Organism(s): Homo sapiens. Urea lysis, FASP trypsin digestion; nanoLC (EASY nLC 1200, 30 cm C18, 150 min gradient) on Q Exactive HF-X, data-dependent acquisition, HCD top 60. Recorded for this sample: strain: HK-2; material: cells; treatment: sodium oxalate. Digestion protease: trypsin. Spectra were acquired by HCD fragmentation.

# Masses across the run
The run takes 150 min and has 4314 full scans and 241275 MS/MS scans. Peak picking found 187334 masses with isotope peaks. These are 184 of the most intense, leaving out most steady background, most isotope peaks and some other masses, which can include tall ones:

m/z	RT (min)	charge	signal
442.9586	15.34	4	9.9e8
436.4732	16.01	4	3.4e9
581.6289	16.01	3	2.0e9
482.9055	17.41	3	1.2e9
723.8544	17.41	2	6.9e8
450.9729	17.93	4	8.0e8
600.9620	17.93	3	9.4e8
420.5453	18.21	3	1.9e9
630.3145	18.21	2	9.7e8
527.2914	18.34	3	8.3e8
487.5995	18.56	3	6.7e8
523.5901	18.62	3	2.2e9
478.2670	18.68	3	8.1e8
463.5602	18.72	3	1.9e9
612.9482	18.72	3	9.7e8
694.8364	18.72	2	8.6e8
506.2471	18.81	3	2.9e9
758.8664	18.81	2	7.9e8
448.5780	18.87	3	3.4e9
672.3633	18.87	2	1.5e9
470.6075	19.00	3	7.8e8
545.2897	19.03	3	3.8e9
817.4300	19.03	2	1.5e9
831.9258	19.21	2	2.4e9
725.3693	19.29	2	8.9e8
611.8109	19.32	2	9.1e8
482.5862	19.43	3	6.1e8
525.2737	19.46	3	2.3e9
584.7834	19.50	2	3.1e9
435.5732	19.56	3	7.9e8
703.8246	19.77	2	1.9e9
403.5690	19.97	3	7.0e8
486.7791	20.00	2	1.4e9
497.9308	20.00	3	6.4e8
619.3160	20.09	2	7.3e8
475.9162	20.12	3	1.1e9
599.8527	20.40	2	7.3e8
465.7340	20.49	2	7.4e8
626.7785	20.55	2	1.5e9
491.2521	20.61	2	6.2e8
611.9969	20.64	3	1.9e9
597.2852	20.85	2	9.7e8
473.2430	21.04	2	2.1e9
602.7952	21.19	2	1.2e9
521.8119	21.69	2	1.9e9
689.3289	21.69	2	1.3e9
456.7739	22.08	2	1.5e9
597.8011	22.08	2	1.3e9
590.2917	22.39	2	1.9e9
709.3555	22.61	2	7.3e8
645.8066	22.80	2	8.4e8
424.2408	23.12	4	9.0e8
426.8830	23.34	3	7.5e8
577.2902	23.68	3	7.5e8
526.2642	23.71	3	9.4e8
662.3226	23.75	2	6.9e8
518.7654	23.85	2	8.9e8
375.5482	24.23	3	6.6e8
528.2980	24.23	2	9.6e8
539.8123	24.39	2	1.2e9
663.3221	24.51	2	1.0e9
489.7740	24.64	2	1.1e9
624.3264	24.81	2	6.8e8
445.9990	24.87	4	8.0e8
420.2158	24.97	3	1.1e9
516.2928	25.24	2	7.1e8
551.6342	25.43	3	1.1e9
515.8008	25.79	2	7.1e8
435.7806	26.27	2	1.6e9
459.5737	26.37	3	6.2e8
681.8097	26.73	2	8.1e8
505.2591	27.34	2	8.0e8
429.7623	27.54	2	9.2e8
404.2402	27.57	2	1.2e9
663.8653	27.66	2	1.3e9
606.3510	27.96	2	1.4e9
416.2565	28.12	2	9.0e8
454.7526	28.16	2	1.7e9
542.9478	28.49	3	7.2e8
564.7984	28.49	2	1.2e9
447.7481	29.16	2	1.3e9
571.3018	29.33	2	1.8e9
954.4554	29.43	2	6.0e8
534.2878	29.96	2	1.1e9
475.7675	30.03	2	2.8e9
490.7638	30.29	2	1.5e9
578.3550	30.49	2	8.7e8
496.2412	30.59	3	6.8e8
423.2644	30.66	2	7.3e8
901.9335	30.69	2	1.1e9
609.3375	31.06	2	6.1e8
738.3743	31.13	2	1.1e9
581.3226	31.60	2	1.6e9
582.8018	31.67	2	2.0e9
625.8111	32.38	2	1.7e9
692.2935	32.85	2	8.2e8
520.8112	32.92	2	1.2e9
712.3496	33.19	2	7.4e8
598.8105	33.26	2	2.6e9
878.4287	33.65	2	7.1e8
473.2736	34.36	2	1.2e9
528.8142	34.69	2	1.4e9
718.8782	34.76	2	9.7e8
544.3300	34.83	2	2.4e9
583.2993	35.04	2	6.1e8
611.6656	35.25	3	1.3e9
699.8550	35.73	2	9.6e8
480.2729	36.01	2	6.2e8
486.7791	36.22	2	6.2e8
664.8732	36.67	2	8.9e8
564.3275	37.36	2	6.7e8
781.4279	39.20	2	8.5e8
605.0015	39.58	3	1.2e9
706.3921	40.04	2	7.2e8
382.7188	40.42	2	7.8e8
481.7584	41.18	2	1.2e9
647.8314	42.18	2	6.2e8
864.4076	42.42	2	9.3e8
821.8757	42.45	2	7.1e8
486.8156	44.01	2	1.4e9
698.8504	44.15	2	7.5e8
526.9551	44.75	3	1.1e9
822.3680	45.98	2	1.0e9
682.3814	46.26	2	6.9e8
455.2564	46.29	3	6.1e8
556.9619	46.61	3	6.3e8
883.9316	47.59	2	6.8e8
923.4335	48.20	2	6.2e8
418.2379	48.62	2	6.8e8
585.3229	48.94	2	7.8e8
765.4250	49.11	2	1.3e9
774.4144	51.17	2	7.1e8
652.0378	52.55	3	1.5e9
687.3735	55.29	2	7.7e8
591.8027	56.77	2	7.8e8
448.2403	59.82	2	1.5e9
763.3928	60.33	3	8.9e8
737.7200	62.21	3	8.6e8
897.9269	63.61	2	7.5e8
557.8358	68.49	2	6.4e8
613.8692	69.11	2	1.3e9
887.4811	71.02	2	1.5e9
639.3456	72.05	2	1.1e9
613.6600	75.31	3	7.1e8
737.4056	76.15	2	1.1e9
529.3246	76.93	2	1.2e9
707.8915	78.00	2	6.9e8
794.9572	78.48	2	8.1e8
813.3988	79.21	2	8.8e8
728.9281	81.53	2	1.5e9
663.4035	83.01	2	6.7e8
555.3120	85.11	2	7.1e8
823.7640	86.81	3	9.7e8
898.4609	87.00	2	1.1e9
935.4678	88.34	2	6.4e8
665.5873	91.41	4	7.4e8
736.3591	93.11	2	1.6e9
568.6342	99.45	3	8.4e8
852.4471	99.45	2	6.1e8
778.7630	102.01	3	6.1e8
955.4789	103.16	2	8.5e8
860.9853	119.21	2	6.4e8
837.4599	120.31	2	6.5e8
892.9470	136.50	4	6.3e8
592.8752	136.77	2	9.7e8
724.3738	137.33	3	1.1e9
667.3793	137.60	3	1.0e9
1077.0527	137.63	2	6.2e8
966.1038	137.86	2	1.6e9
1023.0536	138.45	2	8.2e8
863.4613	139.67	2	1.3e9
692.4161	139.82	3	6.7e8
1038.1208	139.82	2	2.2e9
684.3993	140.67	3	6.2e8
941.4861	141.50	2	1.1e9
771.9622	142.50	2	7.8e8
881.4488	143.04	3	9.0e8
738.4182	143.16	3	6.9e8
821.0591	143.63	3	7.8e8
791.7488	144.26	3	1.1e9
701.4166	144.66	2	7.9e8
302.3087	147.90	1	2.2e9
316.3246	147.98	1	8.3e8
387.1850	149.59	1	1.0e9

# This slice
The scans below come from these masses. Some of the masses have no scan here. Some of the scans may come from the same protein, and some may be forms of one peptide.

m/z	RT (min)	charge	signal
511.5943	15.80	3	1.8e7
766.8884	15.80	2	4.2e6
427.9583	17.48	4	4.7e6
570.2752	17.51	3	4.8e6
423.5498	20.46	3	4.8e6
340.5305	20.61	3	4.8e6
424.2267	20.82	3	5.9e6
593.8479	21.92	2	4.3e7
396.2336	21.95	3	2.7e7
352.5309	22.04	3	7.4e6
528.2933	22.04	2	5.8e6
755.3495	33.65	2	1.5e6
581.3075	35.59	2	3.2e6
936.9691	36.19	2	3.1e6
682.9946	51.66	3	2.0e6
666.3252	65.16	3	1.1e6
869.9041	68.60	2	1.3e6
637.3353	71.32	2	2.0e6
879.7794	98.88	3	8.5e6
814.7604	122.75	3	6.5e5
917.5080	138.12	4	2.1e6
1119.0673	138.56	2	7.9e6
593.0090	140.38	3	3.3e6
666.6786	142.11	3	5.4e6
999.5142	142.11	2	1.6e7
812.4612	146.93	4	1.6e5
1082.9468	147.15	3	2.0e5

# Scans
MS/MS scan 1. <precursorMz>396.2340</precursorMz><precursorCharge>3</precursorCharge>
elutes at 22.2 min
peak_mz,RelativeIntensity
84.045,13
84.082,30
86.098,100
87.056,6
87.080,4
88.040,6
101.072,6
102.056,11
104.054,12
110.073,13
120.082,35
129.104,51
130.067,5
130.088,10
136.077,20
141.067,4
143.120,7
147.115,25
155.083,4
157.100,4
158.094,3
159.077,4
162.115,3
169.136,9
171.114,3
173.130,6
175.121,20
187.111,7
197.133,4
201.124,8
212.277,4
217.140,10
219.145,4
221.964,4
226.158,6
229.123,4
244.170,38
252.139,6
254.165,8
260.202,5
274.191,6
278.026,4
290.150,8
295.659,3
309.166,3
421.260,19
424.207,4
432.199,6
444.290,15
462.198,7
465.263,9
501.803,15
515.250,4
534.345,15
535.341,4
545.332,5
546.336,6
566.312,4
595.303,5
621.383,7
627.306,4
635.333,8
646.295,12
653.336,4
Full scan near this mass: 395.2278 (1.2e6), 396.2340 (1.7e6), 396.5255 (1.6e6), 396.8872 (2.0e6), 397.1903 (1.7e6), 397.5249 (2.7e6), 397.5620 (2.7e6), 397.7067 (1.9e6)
Interpretation: RPPNTSLFVR, probability 99%
Peak labels:
m/z 86.098: Imm-L/I
m/z 87.056: Imm-N
m/z 120.082: Imm-F
m/z 158.094: y1-NH3
m/z 175.121: y1
m/z 254.165: b2
m/z 274.191: y2
m/z 421.260: y3
m/z 465.263: b4
m/z 534.345: y4
m/z 566.312: b5
m/z 621.383: y5
m/z 635.333: b6-H2O

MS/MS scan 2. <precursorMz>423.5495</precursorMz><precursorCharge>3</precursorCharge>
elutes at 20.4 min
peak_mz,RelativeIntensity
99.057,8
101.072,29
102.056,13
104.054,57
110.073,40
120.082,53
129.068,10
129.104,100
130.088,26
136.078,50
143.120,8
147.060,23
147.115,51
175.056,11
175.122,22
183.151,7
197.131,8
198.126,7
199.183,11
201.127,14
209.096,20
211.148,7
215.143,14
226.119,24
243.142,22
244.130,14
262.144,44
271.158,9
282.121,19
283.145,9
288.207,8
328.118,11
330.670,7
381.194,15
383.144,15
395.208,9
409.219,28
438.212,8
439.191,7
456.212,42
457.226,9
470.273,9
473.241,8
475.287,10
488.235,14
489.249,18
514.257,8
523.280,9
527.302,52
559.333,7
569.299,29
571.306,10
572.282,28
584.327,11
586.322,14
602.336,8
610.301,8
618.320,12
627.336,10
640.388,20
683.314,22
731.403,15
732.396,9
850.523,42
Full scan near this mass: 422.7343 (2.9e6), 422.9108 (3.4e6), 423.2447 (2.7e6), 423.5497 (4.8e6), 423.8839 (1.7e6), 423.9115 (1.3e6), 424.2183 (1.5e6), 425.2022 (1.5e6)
Interpretation: KPDDIQYFDK, probability 99%
Peak labels:
m/z 101.072: Imm-Q
m/z 120.082: Imm-F
m/z 129.104: y1-H2O
m/z 130.088: y1-NH3
m/z 136.078: Imm-Y
m/z 147.115: y1
m/z 244.130: y2-H2O
m/z 262.144: y2
m/z 328.118: int PDD
m/z 409.219: y3
m/z 438.212: b4-H2O
m/z 439.191: b4-NH3
m/z 456.212: b4
m/z 569.299: b5
m/z 572.282: y4
m/z 683.314: y5-NH3

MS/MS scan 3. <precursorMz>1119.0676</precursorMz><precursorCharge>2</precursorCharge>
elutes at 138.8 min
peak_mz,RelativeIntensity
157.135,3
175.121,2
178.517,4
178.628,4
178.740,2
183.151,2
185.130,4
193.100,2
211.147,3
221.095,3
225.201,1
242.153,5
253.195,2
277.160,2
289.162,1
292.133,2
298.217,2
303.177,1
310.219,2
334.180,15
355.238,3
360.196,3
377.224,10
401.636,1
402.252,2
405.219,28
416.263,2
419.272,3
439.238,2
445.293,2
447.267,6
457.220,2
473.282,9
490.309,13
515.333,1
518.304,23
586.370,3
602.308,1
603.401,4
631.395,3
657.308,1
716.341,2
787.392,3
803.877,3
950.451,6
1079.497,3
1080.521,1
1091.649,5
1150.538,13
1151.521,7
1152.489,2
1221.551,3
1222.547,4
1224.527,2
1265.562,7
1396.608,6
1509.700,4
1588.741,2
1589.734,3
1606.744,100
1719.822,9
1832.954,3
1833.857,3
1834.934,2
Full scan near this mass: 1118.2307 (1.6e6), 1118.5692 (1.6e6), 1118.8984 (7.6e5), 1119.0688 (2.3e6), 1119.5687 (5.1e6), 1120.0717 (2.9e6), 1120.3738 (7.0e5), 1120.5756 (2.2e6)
Interpretation: AIGYLIPLMDAEYANYYTR, probability 99%
Peak labels:
m/z 157.135: a2
m/z 175.121: y1
m/z 183.151: int IP-CO
m/z 185.130: b2
m/z 193.100: int GY-CO
m/z 211.147: int IP
m/z 221.095: int GY
m/z 242.153: b3
m/z 277.160: int YL
m/z 334.180: int IGY
m/z 377.224: a4
m/z 405.219: b4
m/z 439.238: y3
m/z 447.267: int IGYL
m/z 457.220: int PLMD
m/z 490.309: a5
m/z 518.304: b5
m/z 602.308: y4
m/z 631.395: b6
m/z 716.341: y5
m/z 787.392: y6
m/z 803.877: y13++
m/z 950.451: y7
m/z 1079.497: y8
m/z 1150.538: y9
m/z 1265.562: y10
m/z 1396.608: y11
m/z 1509.700: y12
m/z 1588.741: y13-H2O
m/z 1589.734: y13-NH3
m/z 1606.744: y13
m/z 1719.822: y14

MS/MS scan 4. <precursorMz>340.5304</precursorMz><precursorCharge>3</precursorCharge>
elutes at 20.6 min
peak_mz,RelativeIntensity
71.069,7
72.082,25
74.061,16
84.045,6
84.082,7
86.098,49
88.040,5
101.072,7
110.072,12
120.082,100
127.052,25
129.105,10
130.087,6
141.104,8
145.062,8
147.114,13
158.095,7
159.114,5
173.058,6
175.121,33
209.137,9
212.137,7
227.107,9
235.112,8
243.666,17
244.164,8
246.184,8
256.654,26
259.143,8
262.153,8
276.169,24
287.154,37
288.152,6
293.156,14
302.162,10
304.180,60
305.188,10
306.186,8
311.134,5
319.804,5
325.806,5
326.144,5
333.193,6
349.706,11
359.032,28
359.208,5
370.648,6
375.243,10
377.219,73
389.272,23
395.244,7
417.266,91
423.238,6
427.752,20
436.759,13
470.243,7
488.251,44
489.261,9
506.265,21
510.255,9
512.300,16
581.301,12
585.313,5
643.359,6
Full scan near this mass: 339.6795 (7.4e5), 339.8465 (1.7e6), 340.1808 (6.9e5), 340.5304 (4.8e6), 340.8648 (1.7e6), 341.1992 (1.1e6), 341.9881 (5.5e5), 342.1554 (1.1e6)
Interpretation: KVMEPLFR, probability 35%; else FSALLEPSR, probability 15%; else something else, probability 50%
Different peptides fit this precursor.
Peak labels under the best match:
m/z 72.082: Imm-V
m/z 84.045: Imm-E-H2O
m/z 84.082: Imm-K-NH3
m/z 86.098: Imm-L/I
m/z 120.082: Imm-F
m/z 158.095: y1-NH3
m/z 175.121: y1
m/z 293.156: b5++
m/z 304.180: y2-H2O
m/z 349.706: b6++
m/z 359.208: b3
m/z 417.266: y3-H2O
m/z 423.238: b7++
m/z 470.243: b4-H2O
m/z 488.251: b4
m/z 585.313: b5
m/z 643.359: y5-H2O

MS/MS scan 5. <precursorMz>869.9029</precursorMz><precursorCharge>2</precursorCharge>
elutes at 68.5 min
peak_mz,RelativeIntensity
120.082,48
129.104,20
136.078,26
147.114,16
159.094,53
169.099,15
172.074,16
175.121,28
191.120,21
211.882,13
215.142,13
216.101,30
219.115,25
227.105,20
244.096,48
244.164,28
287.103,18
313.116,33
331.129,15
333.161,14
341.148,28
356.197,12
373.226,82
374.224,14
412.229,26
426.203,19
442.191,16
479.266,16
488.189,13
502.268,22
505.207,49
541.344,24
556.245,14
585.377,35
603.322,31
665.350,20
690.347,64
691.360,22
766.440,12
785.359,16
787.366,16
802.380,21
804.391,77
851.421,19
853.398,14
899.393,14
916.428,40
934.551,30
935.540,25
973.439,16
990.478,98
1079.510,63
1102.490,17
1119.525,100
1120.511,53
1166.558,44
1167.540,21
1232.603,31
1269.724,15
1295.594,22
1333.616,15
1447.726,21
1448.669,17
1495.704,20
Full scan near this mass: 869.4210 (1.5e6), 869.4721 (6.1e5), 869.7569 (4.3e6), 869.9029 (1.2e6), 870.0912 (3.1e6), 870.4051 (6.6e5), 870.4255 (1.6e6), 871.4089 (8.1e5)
Interpretation: NESLESPMGEWGFQK, probability 99%
Peak labels:
m/z 120.082: Imm-F
m/z 129.104: y1-H2O
m/z 147.114: y1
m/z 159.094: Imm-W
m/z 216.101: a2
m/z 244.096: b2
m/z 313.116: b3-H2O
m/z 331.129: b3
m/z 333.161: int GFQ
m/z 479.266: y4
m/z 665.350: y5
m/z 851.421: y7
m/z 1079.510: y9
m/z 1166.558: y10
m/z 1295.594: y11
m/z 1495.704: y13

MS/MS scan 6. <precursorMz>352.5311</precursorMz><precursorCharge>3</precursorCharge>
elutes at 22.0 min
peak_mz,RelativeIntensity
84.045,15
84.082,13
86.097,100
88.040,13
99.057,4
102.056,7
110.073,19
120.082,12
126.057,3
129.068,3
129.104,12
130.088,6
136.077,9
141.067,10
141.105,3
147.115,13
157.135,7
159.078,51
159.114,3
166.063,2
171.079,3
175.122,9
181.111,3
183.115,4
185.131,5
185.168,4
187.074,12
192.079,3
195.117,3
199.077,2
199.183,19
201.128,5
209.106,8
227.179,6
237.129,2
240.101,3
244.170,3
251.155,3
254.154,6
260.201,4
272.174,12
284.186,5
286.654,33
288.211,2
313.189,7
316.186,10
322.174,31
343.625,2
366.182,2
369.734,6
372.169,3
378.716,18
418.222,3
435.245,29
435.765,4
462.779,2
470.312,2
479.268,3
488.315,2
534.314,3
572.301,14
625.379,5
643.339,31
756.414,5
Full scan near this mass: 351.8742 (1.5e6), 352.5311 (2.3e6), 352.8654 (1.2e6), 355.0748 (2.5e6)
Interpretation: DALIAHYPR, probability 99%
Peak labels:
m/z 86.097: Imm-L/I
m/z 88.040: a1
m/z 110.073: Imm-H
m/z 136.077: Imm-Y
m/z 157.135: int AL-CO
m/z 159.078: a2
m/z 175.122: y1
m/z 181.111: int AH-CO
m/z 185.131: int AL
m/z 187.074: b2
m/z 199.183: int LI-CO
m/z 209.106: int AH
m/z 227.179: int LI
m/z 272.174: y2
m/z 286.654: y4++
m/z 322.174: y5++
m/z 372.169: int AHY
m/z 378.716: y6++
m/z 418.222: y3-NH3
m/z 435.245: y3
m/z 572.301: y4
m/z 643.339: y5
m/z 756.414: y6

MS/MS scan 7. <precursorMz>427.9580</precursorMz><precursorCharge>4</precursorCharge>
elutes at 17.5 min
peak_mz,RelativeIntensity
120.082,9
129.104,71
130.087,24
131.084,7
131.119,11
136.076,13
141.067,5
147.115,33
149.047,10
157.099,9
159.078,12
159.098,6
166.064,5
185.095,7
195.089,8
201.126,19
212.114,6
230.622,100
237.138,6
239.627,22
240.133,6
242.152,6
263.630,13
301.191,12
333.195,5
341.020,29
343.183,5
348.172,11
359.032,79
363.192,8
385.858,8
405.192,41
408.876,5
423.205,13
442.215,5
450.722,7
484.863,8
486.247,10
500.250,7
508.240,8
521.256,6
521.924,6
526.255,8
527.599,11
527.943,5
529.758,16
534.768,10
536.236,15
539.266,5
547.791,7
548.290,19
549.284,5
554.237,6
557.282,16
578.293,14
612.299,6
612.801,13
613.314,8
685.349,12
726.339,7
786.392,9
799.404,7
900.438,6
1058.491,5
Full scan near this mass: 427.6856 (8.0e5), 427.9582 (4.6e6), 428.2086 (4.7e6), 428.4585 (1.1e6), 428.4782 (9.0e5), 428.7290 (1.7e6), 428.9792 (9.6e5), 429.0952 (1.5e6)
Interpretation: EVHGMPSANTHNTWK, probability 99%
Peak labels:
m/z 129.104: y1-H2O
m/z 130.087: y1-NH3
m/z 147.115: y1
m/z 201.126: a2
m/z 333.195: y2
m/z 343.183: y5++
m/z 348.172: b3-H2O
m/z 385.858: y10+++
m/z 405.192: b4-H2O
m/z 423.205: b4
m/z 442.215: y7-NH3++
m/z 450.722: y7++
m/z 486.247: y8++
m/z 529.758: y9++
m/z 536.236: b5-H2O
m/z 548.290: y4
m/z 554.237: b5
m/z 578.293: y10++
m/z 685.349: y5
m/z 786.392: y6
m/z 900.438: y7
m/z 1058.491: y9

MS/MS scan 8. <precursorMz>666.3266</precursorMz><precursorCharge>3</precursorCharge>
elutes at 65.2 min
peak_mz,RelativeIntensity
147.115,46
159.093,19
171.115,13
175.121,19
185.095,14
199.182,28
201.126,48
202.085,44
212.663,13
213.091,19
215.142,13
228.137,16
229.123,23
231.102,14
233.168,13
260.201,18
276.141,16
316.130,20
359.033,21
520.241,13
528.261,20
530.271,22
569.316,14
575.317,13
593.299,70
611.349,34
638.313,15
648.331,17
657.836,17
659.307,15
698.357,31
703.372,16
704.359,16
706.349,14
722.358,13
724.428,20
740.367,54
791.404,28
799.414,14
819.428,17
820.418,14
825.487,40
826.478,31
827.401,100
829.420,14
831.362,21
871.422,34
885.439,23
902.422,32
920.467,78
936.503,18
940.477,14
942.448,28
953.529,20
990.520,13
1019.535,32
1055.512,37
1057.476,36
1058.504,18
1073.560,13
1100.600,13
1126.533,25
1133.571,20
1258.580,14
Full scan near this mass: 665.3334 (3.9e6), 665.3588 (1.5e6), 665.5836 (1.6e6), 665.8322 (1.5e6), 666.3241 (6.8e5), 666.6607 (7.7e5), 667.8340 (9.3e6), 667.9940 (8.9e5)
Interpretation: RPLSDEELDAMFPEGYK, probability 99%
Peak labels:
m/z 147.115: y1
m/z 175.121: b3-H2O++
m/z 520.241: y9-H2O++
m/z 528.261: b9++
m/z 569.316: b5
m/z 593.299: y5
m/z 698.357: b6
m/z 722.358: y6-H2O
m/z 740.367: y6
m/z 827.401: b7
m/z 871.422: y7
m/z 940.477: b8
m/z 942.448: y8
m/z 1055.512: b9
m/z 1057.476: y9
m/z 1126.533: b10

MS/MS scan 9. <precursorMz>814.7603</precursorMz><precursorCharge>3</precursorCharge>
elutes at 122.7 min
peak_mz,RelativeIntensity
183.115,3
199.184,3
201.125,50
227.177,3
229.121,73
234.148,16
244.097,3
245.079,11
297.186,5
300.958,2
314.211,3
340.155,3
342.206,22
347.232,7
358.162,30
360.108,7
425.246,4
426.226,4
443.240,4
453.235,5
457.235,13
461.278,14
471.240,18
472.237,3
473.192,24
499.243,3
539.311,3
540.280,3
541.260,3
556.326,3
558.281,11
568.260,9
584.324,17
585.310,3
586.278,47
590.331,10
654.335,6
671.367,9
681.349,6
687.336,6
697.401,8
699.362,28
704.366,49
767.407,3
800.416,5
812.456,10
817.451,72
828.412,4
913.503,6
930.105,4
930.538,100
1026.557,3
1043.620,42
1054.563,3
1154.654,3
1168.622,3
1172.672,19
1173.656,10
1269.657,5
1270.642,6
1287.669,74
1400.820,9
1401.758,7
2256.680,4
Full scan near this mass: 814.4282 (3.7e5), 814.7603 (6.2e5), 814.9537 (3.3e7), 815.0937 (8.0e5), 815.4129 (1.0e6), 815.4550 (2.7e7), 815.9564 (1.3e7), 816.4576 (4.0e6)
Interpretation: LLDEVEELLDEVEELLEQER, probability 90%
Peak labels:
m/z 199.184: a2
m/z 227.177: b2
m/z 314.211: a3
m/z 342.206: b3
m/z 453.235: b4-H2O
m/z 471.240: b4
m/z 671.367: a6
m/z 681.349: b6-H2O
m/z 699.362: b6
m/z 828.412: b7
m/z 1054.563: b9

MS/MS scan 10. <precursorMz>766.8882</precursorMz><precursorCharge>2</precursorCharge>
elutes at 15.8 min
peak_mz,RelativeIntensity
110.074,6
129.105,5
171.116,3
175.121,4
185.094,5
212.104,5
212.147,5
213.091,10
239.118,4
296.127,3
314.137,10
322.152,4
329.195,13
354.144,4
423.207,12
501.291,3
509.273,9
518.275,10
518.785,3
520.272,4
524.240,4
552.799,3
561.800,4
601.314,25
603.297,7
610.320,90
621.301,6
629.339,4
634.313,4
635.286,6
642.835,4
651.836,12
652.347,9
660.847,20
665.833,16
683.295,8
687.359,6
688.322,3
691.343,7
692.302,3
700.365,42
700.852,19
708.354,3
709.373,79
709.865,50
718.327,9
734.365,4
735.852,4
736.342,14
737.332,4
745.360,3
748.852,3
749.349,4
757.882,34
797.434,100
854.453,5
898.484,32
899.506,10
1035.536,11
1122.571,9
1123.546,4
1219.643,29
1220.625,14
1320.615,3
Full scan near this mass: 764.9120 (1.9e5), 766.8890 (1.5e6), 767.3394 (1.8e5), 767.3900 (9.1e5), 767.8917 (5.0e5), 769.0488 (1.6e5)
Interpretation: DPTPSHTPAGAATPGR, probability 99%
Peak labels:
m/z 110.074: Imm-H
m/z 175.121: y1
m/z 185.094: a2
m/z 213.091: b2
m/z 239.118: int HT
m/z 296.127: b3-H2O
m/z 314.137: b3
m/z 322.152: int PSH
m/z 329.195: y3
m/z 501.291: y5
m/z 509.273: y11-H2O++
m/z 518.275: y11++
m/z 561.800: y12++
m/z 601.314: y13-H2O++
m/z 610.320: y13++
m/z 621.301: int PTPSHT
m/z 629.339: y7
m/z 635.286: b6
m/z 651.836: y14-H2O++
m/z 660.847: y14++
m/z 700.365: y8
m/z 700.852: y15-NH3++
m/z 709.373: y15++
m/z 718.327: b7-H2O
m/z 736.342: b7
m/z 757.882: prec-H2O++
m/z 797.434: y9
m/z 898.484: y10
m/z 1035.536: y11
m/z 1122.571: y12
m/z 1219.643: y13

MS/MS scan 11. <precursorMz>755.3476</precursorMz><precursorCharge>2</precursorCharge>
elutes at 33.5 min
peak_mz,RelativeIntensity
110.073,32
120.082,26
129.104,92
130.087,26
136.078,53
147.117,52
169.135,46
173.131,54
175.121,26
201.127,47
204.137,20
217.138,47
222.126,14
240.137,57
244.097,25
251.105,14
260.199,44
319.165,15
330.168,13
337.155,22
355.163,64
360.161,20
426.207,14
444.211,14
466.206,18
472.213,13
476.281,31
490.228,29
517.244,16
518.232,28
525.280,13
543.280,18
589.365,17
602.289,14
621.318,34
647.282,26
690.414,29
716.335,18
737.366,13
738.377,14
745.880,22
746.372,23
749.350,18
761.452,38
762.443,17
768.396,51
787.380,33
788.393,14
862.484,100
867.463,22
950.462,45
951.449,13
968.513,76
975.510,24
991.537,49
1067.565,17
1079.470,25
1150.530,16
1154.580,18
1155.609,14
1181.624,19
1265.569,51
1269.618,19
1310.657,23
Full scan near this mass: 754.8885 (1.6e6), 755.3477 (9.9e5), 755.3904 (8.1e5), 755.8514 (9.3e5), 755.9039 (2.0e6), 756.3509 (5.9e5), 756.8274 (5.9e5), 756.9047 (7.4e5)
Against scan 3, this peptide measures about 727.44 Da lighter. Recurring here: that scan's y1, y5, y6, y7, y9 and y10.
Interpretation: LMDAEYANYYTR, probability 85%; else something else, probability 15%
Peak labels:
m/z 136.078: Imm-Y
m/z 175.121: y1
m/z 217.138: a2
m/z 360.161: b3
m/z 602.289: y4
m/z 716.335: y5
m/z 787.380: y6
m/z 950.462: y7
m/z 1079.470: y8
m/z 1150.530: y9
m/z 1265.569: y10

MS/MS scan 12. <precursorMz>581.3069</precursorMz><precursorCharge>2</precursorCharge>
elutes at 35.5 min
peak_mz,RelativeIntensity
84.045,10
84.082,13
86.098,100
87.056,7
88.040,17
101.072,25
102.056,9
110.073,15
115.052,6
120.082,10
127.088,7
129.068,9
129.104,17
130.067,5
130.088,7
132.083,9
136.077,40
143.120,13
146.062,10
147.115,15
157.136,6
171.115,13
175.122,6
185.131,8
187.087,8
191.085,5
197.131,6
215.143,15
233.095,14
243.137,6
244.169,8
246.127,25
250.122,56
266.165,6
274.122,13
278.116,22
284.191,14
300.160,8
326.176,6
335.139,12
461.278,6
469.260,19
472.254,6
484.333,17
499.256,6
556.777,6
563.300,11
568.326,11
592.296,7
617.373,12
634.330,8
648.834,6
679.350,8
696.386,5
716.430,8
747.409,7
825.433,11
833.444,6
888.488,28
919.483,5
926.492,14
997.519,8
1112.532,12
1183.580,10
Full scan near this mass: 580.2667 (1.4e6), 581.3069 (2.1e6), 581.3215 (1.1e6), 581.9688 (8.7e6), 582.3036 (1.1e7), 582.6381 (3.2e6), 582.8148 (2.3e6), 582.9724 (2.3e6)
Interpretation: SWGDVGVGGSLK, probability 85%; else something else, probability 15%
Peak labels:
m/z 84.082: Imm-K-NH3
m/z 86.098: Imm-L/I
m/z 88.040: Imm-D
m/z 129.104: y1-H2O
m/z 130.088: y1-NH3
m/z 147.115: y1
m/z 246.127: a2
m/z 274.122: b2
m/z 461.278: y5
m/z 617.373: y7
m/z 716.430: y8
m/z 888.488: y10

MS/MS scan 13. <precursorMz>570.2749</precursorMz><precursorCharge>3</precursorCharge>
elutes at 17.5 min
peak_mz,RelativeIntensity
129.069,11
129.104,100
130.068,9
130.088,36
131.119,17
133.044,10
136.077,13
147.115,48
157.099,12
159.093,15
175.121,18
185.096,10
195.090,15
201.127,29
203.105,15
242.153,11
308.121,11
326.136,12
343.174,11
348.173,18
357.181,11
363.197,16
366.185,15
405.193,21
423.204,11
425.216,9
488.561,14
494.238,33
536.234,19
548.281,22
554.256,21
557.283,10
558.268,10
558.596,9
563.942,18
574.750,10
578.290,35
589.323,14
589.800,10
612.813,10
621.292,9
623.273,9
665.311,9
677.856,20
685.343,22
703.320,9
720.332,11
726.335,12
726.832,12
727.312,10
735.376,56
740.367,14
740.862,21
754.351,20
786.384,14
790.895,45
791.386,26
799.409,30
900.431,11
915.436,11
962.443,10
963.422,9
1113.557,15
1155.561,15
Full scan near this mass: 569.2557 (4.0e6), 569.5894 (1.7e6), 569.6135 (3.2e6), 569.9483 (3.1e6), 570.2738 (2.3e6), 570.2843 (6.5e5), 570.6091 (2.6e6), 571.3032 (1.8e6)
Same neutral mass as scan 7, at another charge and at about the same time. Shared peaks include that scan's b4, y1, y4, y5, y5++, y6, y7 and y10++.
Interpretation: EVHGMPSANTHNTWK, probability 99%
Peak labels:
m/z 129.104: y1-H2O
m/z 130.088: y1-NH3
m/z 147.115: y1
m/z 159.093: Imm-W
m/z 201.127: a2
m/z 343.174: y5++
m/z 348.173: b3-H2O
m/z 405.193: b4-H2O
m/z 423.204: b4
m/z 536.234: b5-H2O
m/z 548.281: y4
m/z 578.290: y10++
m/z 685.343: y5
m/z 786.384: y6
m/z 900.431: y7
m/z 1155.561: y10

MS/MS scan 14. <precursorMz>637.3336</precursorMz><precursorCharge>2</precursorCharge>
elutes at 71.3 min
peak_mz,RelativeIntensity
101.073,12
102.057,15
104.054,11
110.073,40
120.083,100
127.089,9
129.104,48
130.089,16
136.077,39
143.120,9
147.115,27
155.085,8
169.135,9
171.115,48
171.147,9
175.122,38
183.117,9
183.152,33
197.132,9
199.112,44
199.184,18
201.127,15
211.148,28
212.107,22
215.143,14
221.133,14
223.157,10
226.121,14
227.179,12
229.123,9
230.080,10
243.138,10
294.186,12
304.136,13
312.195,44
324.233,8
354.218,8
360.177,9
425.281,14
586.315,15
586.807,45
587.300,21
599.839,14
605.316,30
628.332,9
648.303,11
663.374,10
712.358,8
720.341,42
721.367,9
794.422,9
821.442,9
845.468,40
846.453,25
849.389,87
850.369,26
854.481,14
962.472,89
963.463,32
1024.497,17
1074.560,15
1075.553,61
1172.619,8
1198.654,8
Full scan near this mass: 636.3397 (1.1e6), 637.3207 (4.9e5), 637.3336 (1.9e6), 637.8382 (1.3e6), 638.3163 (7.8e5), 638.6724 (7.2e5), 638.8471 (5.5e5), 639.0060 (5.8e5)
Interpretation: TPLLEDALMDR, probability 99%
Peak labels:
m/z 102.057: Imm-E
m/z 104.054: Imm-M
m/z 171.115: a2
m/z 175.122: y1
m/z 183.152: int PL-CO
m/z 199.112: b2
m/z 199.184: int LL-CO
m/z 211.148: int PL
m/z 215.143: int LE-CO
m/z 227.179: int LL
m/z 243.138: int LE
m/z 294.186: b3-H2O
m/z 312.195: b3
m/z 324.233: int PLL
m/z 425.281: b4
m/z 586.807: y10++
m/z 587.300: y5-H2O
m/z 605.316: y5
m/z 628.332: prec-H2O++
m/z 720.341: y6
m/z 849.389: y7
m/z 962.472: y8
m/z 1075.553: y9
m/z 1172.619: y10

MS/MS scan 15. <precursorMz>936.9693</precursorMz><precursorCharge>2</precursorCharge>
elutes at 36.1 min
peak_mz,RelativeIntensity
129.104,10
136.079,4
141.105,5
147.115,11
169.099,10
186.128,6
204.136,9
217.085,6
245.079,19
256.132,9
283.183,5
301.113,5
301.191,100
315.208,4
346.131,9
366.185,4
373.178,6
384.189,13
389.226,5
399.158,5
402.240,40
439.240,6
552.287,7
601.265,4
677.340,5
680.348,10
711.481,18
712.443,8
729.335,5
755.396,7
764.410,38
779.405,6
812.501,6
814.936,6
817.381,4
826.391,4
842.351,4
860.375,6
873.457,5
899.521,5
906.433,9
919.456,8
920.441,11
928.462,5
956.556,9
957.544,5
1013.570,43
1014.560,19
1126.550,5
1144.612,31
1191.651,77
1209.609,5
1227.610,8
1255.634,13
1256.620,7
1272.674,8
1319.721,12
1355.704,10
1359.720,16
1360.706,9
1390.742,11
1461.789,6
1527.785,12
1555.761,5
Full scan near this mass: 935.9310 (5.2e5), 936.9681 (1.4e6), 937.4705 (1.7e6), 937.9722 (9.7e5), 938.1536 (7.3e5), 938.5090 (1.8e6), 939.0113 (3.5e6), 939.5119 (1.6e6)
Interpretation: DETPASQMGGSTPVLTPGK, probability 99%
Peak labels:
m/z 129.104: y1-H2O
m/z 141.105: int PA-CO
m/z 147.115: y1
m/z 169.099: int PA
m/z 186.128: y2-H2O
m/z 204.136: y2
m/z 217.085: a2
m/z 245.079: b2
m/z 256.132: int PAS
m/z 283.183: y3-H2O
m/z 301.191: y3
m/z 346.131: b3
m/z 402.240: y4
m/z 601.265: b6
m/z 680.348: y14++
m/z 755.396: y16-H2O++
m/z 764.410: y16++
m/z 812.501: y8
m/z 814.936: y17++
m/z 842.351: b8-H2O
m/z 899.521: y9
m/z 928.462: prec-NH3++
m/z 956.556: y10
m/z 1013.570: y11
m/z 1144.612: y12
m/z 1255.634: y13-NH3
m/z 1272.674: y13
m/z 1359.720: y14
m/z 1527.785: y16

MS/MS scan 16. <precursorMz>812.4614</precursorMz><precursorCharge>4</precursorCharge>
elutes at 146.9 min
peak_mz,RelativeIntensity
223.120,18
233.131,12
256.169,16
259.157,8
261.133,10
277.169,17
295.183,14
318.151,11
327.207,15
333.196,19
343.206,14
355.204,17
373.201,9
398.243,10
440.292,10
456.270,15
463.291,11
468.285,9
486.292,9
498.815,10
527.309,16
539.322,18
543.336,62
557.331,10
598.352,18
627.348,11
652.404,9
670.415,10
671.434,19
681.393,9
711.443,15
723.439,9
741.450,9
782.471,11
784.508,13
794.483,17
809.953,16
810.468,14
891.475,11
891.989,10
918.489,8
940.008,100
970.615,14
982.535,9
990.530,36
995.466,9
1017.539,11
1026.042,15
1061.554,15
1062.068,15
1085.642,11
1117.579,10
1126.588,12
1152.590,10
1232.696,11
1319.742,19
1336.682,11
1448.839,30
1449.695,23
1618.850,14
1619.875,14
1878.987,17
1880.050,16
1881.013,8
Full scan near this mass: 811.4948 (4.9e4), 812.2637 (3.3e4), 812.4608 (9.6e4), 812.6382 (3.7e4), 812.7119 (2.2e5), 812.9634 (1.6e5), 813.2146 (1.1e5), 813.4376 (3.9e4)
Interpretation: TISALAIAALAEAATPYGIESFDSVLKPLWK, probability 99%
Peak labels:
m/z 333.196: y2
m/z 355.204: b4-H2O
m/z 373.201: b4
m/z 468.285: b5-H2O
m/z 486.292: b5
m/z 539.322: b6-H2O
m/z 543.336: y4
m/z 557.331: b6
m/z 652.404: b7-H2O
m/z 670.415: b7
m/z 671.434: y5
m/z 723.439: b8-H2O
m/z 741.450: b8
m/z 784.508: y6
m/z 794.483: b9-H2O
m/z 809.953: y14++
m/z 891.475: y15++
m/z 940.008: y16++
m/z 970.615: y8
m/z 982.535: y28+++
m/z 990.530: y17++
m/z 1017.539: y18-NH3++
m/z 1026.042: y18++
m/z 1061.554: y19++
m/z 1085.642: y9
m/z 1117.579: y20-NH3++
m/z 1152.590: y21-H2O++
m/z 1232.696: y10
m/z 1319.742: y11
m/z 1878.987: y16

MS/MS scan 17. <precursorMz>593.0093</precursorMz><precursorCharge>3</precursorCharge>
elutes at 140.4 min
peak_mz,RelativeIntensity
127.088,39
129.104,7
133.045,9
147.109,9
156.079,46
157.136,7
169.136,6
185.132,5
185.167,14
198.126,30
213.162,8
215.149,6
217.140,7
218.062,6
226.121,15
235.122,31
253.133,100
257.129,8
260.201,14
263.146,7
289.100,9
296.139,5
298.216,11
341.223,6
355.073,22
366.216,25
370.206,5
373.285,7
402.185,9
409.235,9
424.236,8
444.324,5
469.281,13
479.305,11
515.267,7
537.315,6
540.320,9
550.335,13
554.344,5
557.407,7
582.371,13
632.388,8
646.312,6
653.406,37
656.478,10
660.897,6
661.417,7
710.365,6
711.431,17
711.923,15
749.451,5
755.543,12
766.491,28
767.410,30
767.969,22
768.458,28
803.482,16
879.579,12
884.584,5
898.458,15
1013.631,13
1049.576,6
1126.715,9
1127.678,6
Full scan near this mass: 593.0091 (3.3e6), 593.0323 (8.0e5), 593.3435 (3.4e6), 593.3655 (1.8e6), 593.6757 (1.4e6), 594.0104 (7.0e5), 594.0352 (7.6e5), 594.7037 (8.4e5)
Interpretation: IVQQIAILMGC[Carbamidomethyl]AILPH, probability 99%
Peak labels:
m/z 133.045: Imm-C(cam)
m/z 156.079: y1
m/z 185.167: a2
m/z 213.162: b2
m/z 235.122: y2-H2O
m/z 253.133: y2
m/z 289.100: int GC[Carbamidomethyl]A
m/z 298.216: int IAI
m/z 341.223: b3
m/z 366.216: y3
m/z 402.185: int GC[Carbamidomethyl]AI
m/z 469.281: b4
m/z 479.305: y4
m/z 550.335: y5
m/z 582.371: b5
m/z 653.406: b6
m/z 710.365: y6
m/z 766.491: b7
m/z 879.579: b8

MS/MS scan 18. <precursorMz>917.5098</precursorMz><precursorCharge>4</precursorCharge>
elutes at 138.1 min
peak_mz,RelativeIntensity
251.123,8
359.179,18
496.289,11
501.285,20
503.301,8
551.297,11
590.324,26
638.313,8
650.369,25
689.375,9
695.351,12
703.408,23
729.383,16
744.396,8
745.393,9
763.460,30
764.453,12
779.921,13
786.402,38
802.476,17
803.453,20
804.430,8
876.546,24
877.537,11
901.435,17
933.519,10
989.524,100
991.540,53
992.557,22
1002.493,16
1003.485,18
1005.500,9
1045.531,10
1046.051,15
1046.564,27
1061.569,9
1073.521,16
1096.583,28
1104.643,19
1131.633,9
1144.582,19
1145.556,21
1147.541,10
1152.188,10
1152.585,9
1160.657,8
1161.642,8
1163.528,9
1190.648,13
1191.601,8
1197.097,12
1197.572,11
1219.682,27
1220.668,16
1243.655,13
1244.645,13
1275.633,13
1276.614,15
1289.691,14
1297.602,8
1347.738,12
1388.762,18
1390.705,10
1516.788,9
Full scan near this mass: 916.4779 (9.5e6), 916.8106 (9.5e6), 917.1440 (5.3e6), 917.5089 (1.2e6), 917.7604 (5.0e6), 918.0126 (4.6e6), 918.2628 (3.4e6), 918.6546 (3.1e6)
Interpretation: TLAHGAVLLDLDQQTLPGVAHQVVEQMVISDQIK, probability 99%
Peak labels:
m/z 359.179: int QMV
m/z 496.289: b10++
m/z 551.297: b6
m/z 590.324: y5
m/z 650.369: b7
m/z 703.408: y6
m/z 729.383: b14-H2O++
m/z 763.460: b8
m/z 779.921: b15-H2O++
m/z 802.476: y7
m/z 876.546: b9
m/z 933.519: y8
m/z 989.524: y18++
m/z 991.540: b10
m/z 1046.051: y19++
m/z 1061.569: y9
m/z 1096.583: y20++
m/z 1104.643: b11
m/z 1219.682: b12
m/z 1289.691: y11
m/z 1347.738: b13
m/z 1388.762: y12
m/z 1516.788: y13

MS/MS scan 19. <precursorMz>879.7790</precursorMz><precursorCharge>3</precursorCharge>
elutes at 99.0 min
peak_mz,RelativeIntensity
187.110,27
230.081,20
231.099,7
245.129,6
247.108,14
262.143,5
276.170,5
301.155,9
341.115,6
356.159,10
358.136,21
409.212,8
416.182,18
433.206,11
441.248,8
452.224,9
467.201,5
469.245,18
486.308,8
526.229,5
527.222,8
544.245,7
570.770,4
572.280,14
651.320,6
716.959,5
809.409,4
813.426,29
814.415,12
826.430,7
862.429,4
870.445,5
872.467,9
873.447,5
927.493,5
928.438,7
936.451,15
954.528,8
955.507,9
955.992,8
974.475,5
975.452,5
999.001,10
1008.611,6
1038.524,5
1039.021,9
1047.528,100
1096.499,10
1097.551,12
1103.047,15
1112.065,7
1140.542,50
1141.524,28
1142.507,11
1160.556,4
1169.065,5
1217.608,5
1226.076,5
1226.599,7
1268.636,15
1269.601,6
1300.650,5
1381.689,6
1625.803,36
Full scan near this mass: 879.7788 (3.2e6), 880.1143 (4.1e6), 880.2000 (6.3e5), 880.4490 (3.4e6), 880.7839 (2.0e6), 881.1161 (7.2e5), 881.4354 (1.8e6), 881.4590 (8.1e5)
Relative to scan 2, this peptide measures about 1368.69 Da heavier. The peaks in common include scan 2's y2, y3 and y4.
Interpretation: SVNDQPSGNLPFLKPDDIQYFDK, probability 98%
Peak labels:
m/z 187.110: b2
m/z 230.081: int ND
m/z 245.129: int PF
m/z 262.143: y2
m/z 301.155: b3
m/z 356.159: int PSGN
m/z 409.212: y3
m/z 416.182: b4
m/z 469.245: int PSGNL
m/z 526.229: b5-H2O
m/z 527.222: b5-NH3
m/z 544.245: b5
m/z 570.770: y9++
m/z 572.280: y4
m/z 813.426: y6
m/z 928.438: y7
m/z 955.507: y16++
m/z 999.001: y17++
m/z 1038.524: y18-H2O++
m/z 1039.021: y18-NH3++
m/z 1047.528: y18++
m/z 1103.047: y19-NH3++
m/z 1140.542: y9
m/z 1160.556: y20-NH3++
m/z 1169.065: y20++
m/z 1217.608: y21-NH3++
m/z 1226.076: y21++
m/z 1268.636: y10
m/z 1381.689: y11
m/z 1625.803: y13

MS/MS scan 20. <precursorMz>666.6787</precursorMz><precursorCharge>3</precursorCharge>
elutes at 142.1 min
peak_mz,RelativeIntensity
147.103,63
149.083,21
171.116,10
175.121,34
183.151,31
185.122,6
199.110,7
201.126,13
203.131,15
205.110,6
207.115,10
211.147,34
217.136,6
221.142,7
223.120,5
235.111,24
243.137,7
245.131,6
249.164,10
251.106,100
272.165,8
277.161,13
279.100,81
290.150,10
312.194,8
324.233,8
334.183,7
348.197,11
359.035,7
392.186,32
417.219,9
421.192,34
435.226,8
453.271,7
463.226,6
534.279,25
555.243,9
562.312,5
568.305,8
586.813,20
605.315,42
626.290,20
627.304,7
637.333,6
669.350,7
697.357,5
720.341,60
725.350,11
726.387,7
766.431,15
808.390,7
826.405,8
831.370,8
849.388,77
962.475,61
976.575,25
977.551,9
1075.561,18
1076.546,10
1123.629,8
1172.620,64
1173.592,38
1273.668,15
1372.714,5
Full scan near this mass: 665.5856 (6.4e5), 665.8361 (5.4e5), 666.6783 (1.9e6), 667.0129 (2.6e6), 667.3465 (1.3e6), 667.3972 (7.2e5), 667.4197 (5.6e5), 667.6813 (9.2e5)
Compared with scan 14, this peptide measures about 724.36 Da heavier. The peaks in common include scan 14's y1, y5, y6, y7, y8, y9, y10 and y10++.
Interpretation: DYIYAVTPLLEDALMDR, probability 99%
Peak labels:
m/z 171.116: int AV
m/z 175.121: y1
m/z 183.151: int PL-CO
m/z 199.110: int TP
m/z 201.126: int VT
m/z 207.115: int YA-CO
m/z 211.147: int PL
m/z 235.111: int YA
m/z 243.137: int LE
m/z 251.106: a2
m/z 272.165: int AVT
m/z 279.100: b2
m/z 290.150: y2
m/z 312.194: int TPL
m/z 324.233: int PLL
m/z 334.183: int YAV
m/z 348.197: int IYA
m/z 392.186: b3
m/z 421.192: y3
m/z 435.226: int YAVT
m/z 534.279: y4
m/z 555.243: b4
m/z 568.305: int PLLED
m/z 586.813: y10++
m/z 605.315: y5
m/z 626.290: b5
m/z 637.333: y11++
m/z 720.341: y6
m/z 725.350: b6
m/z 808.390: b7-H2O
m/z 826.405: b7
m/z 831.370: y7-H2O
m/z 849.388: y7
m/z 962.475: y8
m/z 1075.561: y9
m/z 1172.620: y10
m/z 1273.668: y11
m/z 1372.714: y12

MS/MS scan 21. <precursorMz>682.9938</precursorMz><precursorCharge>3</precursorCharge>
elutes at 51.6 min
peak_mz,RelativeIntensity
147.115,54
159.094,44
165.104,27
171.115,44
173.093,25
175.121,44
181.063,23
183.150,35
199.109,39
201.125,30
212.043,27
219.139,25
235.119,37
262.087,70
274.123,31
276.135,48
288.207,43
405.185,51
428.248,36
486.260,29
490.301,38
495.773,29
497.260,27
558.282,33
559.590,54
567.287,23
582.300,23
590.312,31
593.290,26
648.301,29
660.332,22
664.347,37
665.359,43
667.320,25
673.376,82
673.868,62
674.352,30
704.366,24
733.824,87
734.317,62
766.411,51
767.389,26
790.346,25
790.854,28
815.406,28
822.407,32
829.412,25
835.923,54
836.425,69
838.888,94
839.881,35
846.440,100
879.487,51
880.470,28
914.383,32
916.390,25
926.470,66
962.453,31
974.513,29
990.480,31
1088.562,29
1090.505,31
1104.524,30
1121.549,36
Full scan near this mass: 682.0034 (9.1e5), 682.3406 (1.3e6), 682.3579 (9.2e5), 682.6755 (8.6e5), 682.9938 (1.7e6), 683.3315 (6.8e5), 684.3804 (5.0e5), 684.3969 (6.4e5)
Interpretation: ATPTPLGGMTGFHMQTEDR, probability 90%
Peak labels:
m/z 173.093: b2
m/z 175.121: y1
m/z 648.301: y5
m/z 733.824: y13++
m/z 838.888: y15++

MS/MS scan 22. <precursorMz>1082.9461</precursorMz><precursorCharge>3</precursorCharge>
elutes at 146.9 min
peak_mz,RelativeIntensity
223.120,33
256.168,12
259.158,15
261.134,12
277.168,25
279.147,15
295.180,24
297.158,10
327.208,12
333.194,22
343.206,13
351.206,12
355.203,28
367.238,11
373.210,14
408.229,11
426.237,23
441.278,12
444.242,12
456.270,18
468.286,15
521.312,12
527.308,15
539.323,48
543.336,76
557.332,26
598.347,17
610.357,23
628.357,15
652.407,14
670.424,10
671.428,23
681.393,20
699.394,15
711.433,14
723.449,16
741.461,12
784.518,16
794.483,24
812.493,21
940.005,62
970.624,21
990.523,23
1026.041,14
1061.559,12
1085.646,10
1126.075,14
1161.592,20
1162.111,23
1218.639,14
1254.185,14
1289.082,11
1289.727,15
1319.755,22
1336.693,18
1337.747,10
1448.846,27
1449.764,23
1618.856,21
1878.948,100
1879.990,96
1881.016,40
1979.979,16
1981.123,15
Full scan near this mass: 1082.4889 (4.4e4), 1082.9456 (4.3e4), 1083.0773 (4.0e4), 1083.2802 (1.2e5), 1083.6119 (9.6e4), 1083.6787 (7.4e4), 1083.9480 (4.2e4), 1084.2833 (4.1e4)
Same neutral mass as scan 16, at another charge and at about the same time. The peaks in common include scan 16's y6, y8, y9, y11, y16++, y17++, y18++ and y19++.
Interpretation: TISALAIAALAEAATPYGIESFDSVLKPLWK, probability 99%
Peak labels:
m/z 256.168: int ALA
m/z 333.194: y2
m/z 355.203: b4-H2O
m/z 373.210: b4
m/z 468.286: b5-H2O
m/z 539.323: b6-H2O
m/z 543.336: y4
m/z 557.332: b6
m/z 652.407: b7-H2O
m/z 670.424: b7
m/z 671.428: y5
m/z 723.449: b8-H2O
m/z 741.461: b8
m/z 784.518: y6
m/z 794.483: b9-H2O
m/z 812.493: b9
m/z 940.005: y16++
m/z 970.624: y8
m/z 990.523: y17++
m/z 1026.041: y18++
m/z 1061.559: y19++
m/z 1085.646: y9
m/z 1126.075: y20++
m/z 1161.592: y21++
m/z 1319.755: y11
m/z 1618.856: y14

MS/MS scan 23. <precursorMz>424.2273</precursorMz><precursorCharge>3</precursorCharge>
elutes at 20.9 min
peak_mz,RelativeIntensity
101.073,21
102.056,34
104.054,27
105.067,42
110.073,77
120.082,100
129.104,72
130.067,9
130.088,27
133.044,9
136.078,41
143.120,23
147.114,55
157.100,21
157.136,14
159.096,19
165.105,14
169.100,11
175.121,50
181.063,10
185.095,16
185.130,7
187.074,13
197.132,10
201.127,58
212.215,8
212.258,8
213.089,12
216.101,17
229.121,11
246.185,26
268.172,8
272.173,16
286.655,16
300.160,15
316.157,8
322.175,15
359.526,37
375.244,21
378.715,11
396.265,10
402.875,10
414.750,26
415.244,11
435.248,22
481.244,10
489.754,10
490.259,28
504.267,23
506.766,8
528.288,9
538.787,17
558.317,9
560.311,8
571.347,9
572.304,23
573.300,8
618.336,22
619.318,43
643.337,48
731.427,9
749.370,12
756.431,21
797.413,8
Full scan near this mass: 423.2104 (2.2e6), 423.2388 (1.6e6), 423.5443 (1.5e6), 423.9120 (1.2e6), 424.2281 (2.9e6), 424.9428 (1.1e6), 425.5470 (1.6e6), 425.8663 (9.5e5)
Compared with scan 6, this peptide measures about 215.09 Da heavier. Recurring here: scan 6's y1, y2, y4, y4++, y5, y5++, y6 and y6++.
Interpretation: SQDALIAHYPR, probability 99%
Peak labels:
m/z 101.073: Imm-Q
m/z 110.073: Imm-H
m/z 136.078: Imm-Y
m/z 175.121: y1
m/z 216.101: b2
m/z 272.173: y2
m/z 286.655: y4++
m/z 300.160: int DAL
m/z 322.175: y5++
m/z 378.715: y6++
m/z 435.248: y7++
m/z 528.288: y9++
m/z 572.304: y4
m/z 643.337: y5
m/z 756.431: y6

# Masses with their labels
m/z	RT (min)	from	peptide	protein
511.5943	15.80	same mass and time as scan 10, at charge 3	DPTPSHTPAGAATPGR	SF3B1
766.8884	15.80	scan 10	DPTPSHTPAGAATPGR	SF3B1
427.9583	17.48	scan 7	EVHGMPSANTHNTWK	SDF2L1
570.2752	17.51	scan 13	EVHGMPSANTHNTWK	SDF2L1
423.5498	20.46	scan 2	KPDDIQYFDK	SF3B1
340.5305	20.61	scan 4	KVMEPLFR (only a guess)	PPP2R5D, if the peptide is right
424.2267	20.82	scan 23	SQDALIAHYPR	SF3B1
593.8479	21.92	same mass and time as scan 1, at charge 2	RPPNTSLFVR	SRSF10
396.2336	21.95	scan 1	RPPNTSLFVR	SRSF10
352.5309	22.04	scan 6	DALIAHYPR	SF3B1
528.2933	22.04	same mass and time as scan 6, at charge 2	DALIAHYPR	SF3B1
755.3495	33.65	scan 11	LMDAEYANYYTR	SF3B1
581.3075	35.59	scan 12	SWGDVGVGGSLK	STBD1
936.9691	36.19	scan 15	DETPASQMGGSTPVLTPGK	SF3B1
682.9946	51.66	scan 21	ATPTPLGGMTGFHMQTEDR	SF3B1
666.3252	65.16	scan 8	RPLSDEELDAMFPEGYK	SF3B1
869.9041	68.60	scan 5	NESLESPMGEWGFQK	STBD1
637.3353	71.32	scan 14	TPLLEDALMDR	SF3B1
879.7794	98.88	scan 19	SVNDQPSGNLPFLKPDDIQYFDK	SF3B1
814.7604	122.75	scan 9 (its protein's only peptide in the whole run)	LLDEVEELLDEVEELLEQER	GOLGA6L4 (rests on one peptide)
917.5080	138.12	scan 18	TLAHGAVLLDLDQQTLPGVAHQVVEQMVISDQIK	SLC4A2
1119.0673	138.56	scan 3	AIGYLIPLMDAEYANYYTR	SF3B1
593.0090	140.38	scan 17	IVQQIAILMGC[Carbamidomethyl]AILPH	SF3B1
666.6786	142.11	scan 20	DYIYAVTPLLEDALMDR	SF3B1
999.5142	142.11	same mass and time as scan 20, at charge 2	DYIYAVTPLLEDALMDR	SF3B1
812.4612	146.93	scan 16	TISALAIAALAEAATPYGIESFDSVLKPLWK	SF3B1
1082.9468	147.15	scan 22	TISALAIAALAEAATPYGIESFDSVLKPLWK	SF3B1

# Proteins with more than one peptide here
- Scans 2, 3, 6, 8, 10, 11, 14, 15, 16, 17, 19, 20, 21, 22 and 23: 14 peptides of Splicing factor 3B subunit 1 (SF3B1, O75533). These scans cover residues 255-270, 339-357, 397-413, 433-451, 455-477, 667-682, 703-733, 749-767, 1164-1180 and 1276-1286 of its 1304 residues.
- Scans 5 and 12: 2 peptides of Starch-binding domain-containing protein 1 (STBD1, O95210). These scans cover residues 143-157 and 211-222 of its 358 residues.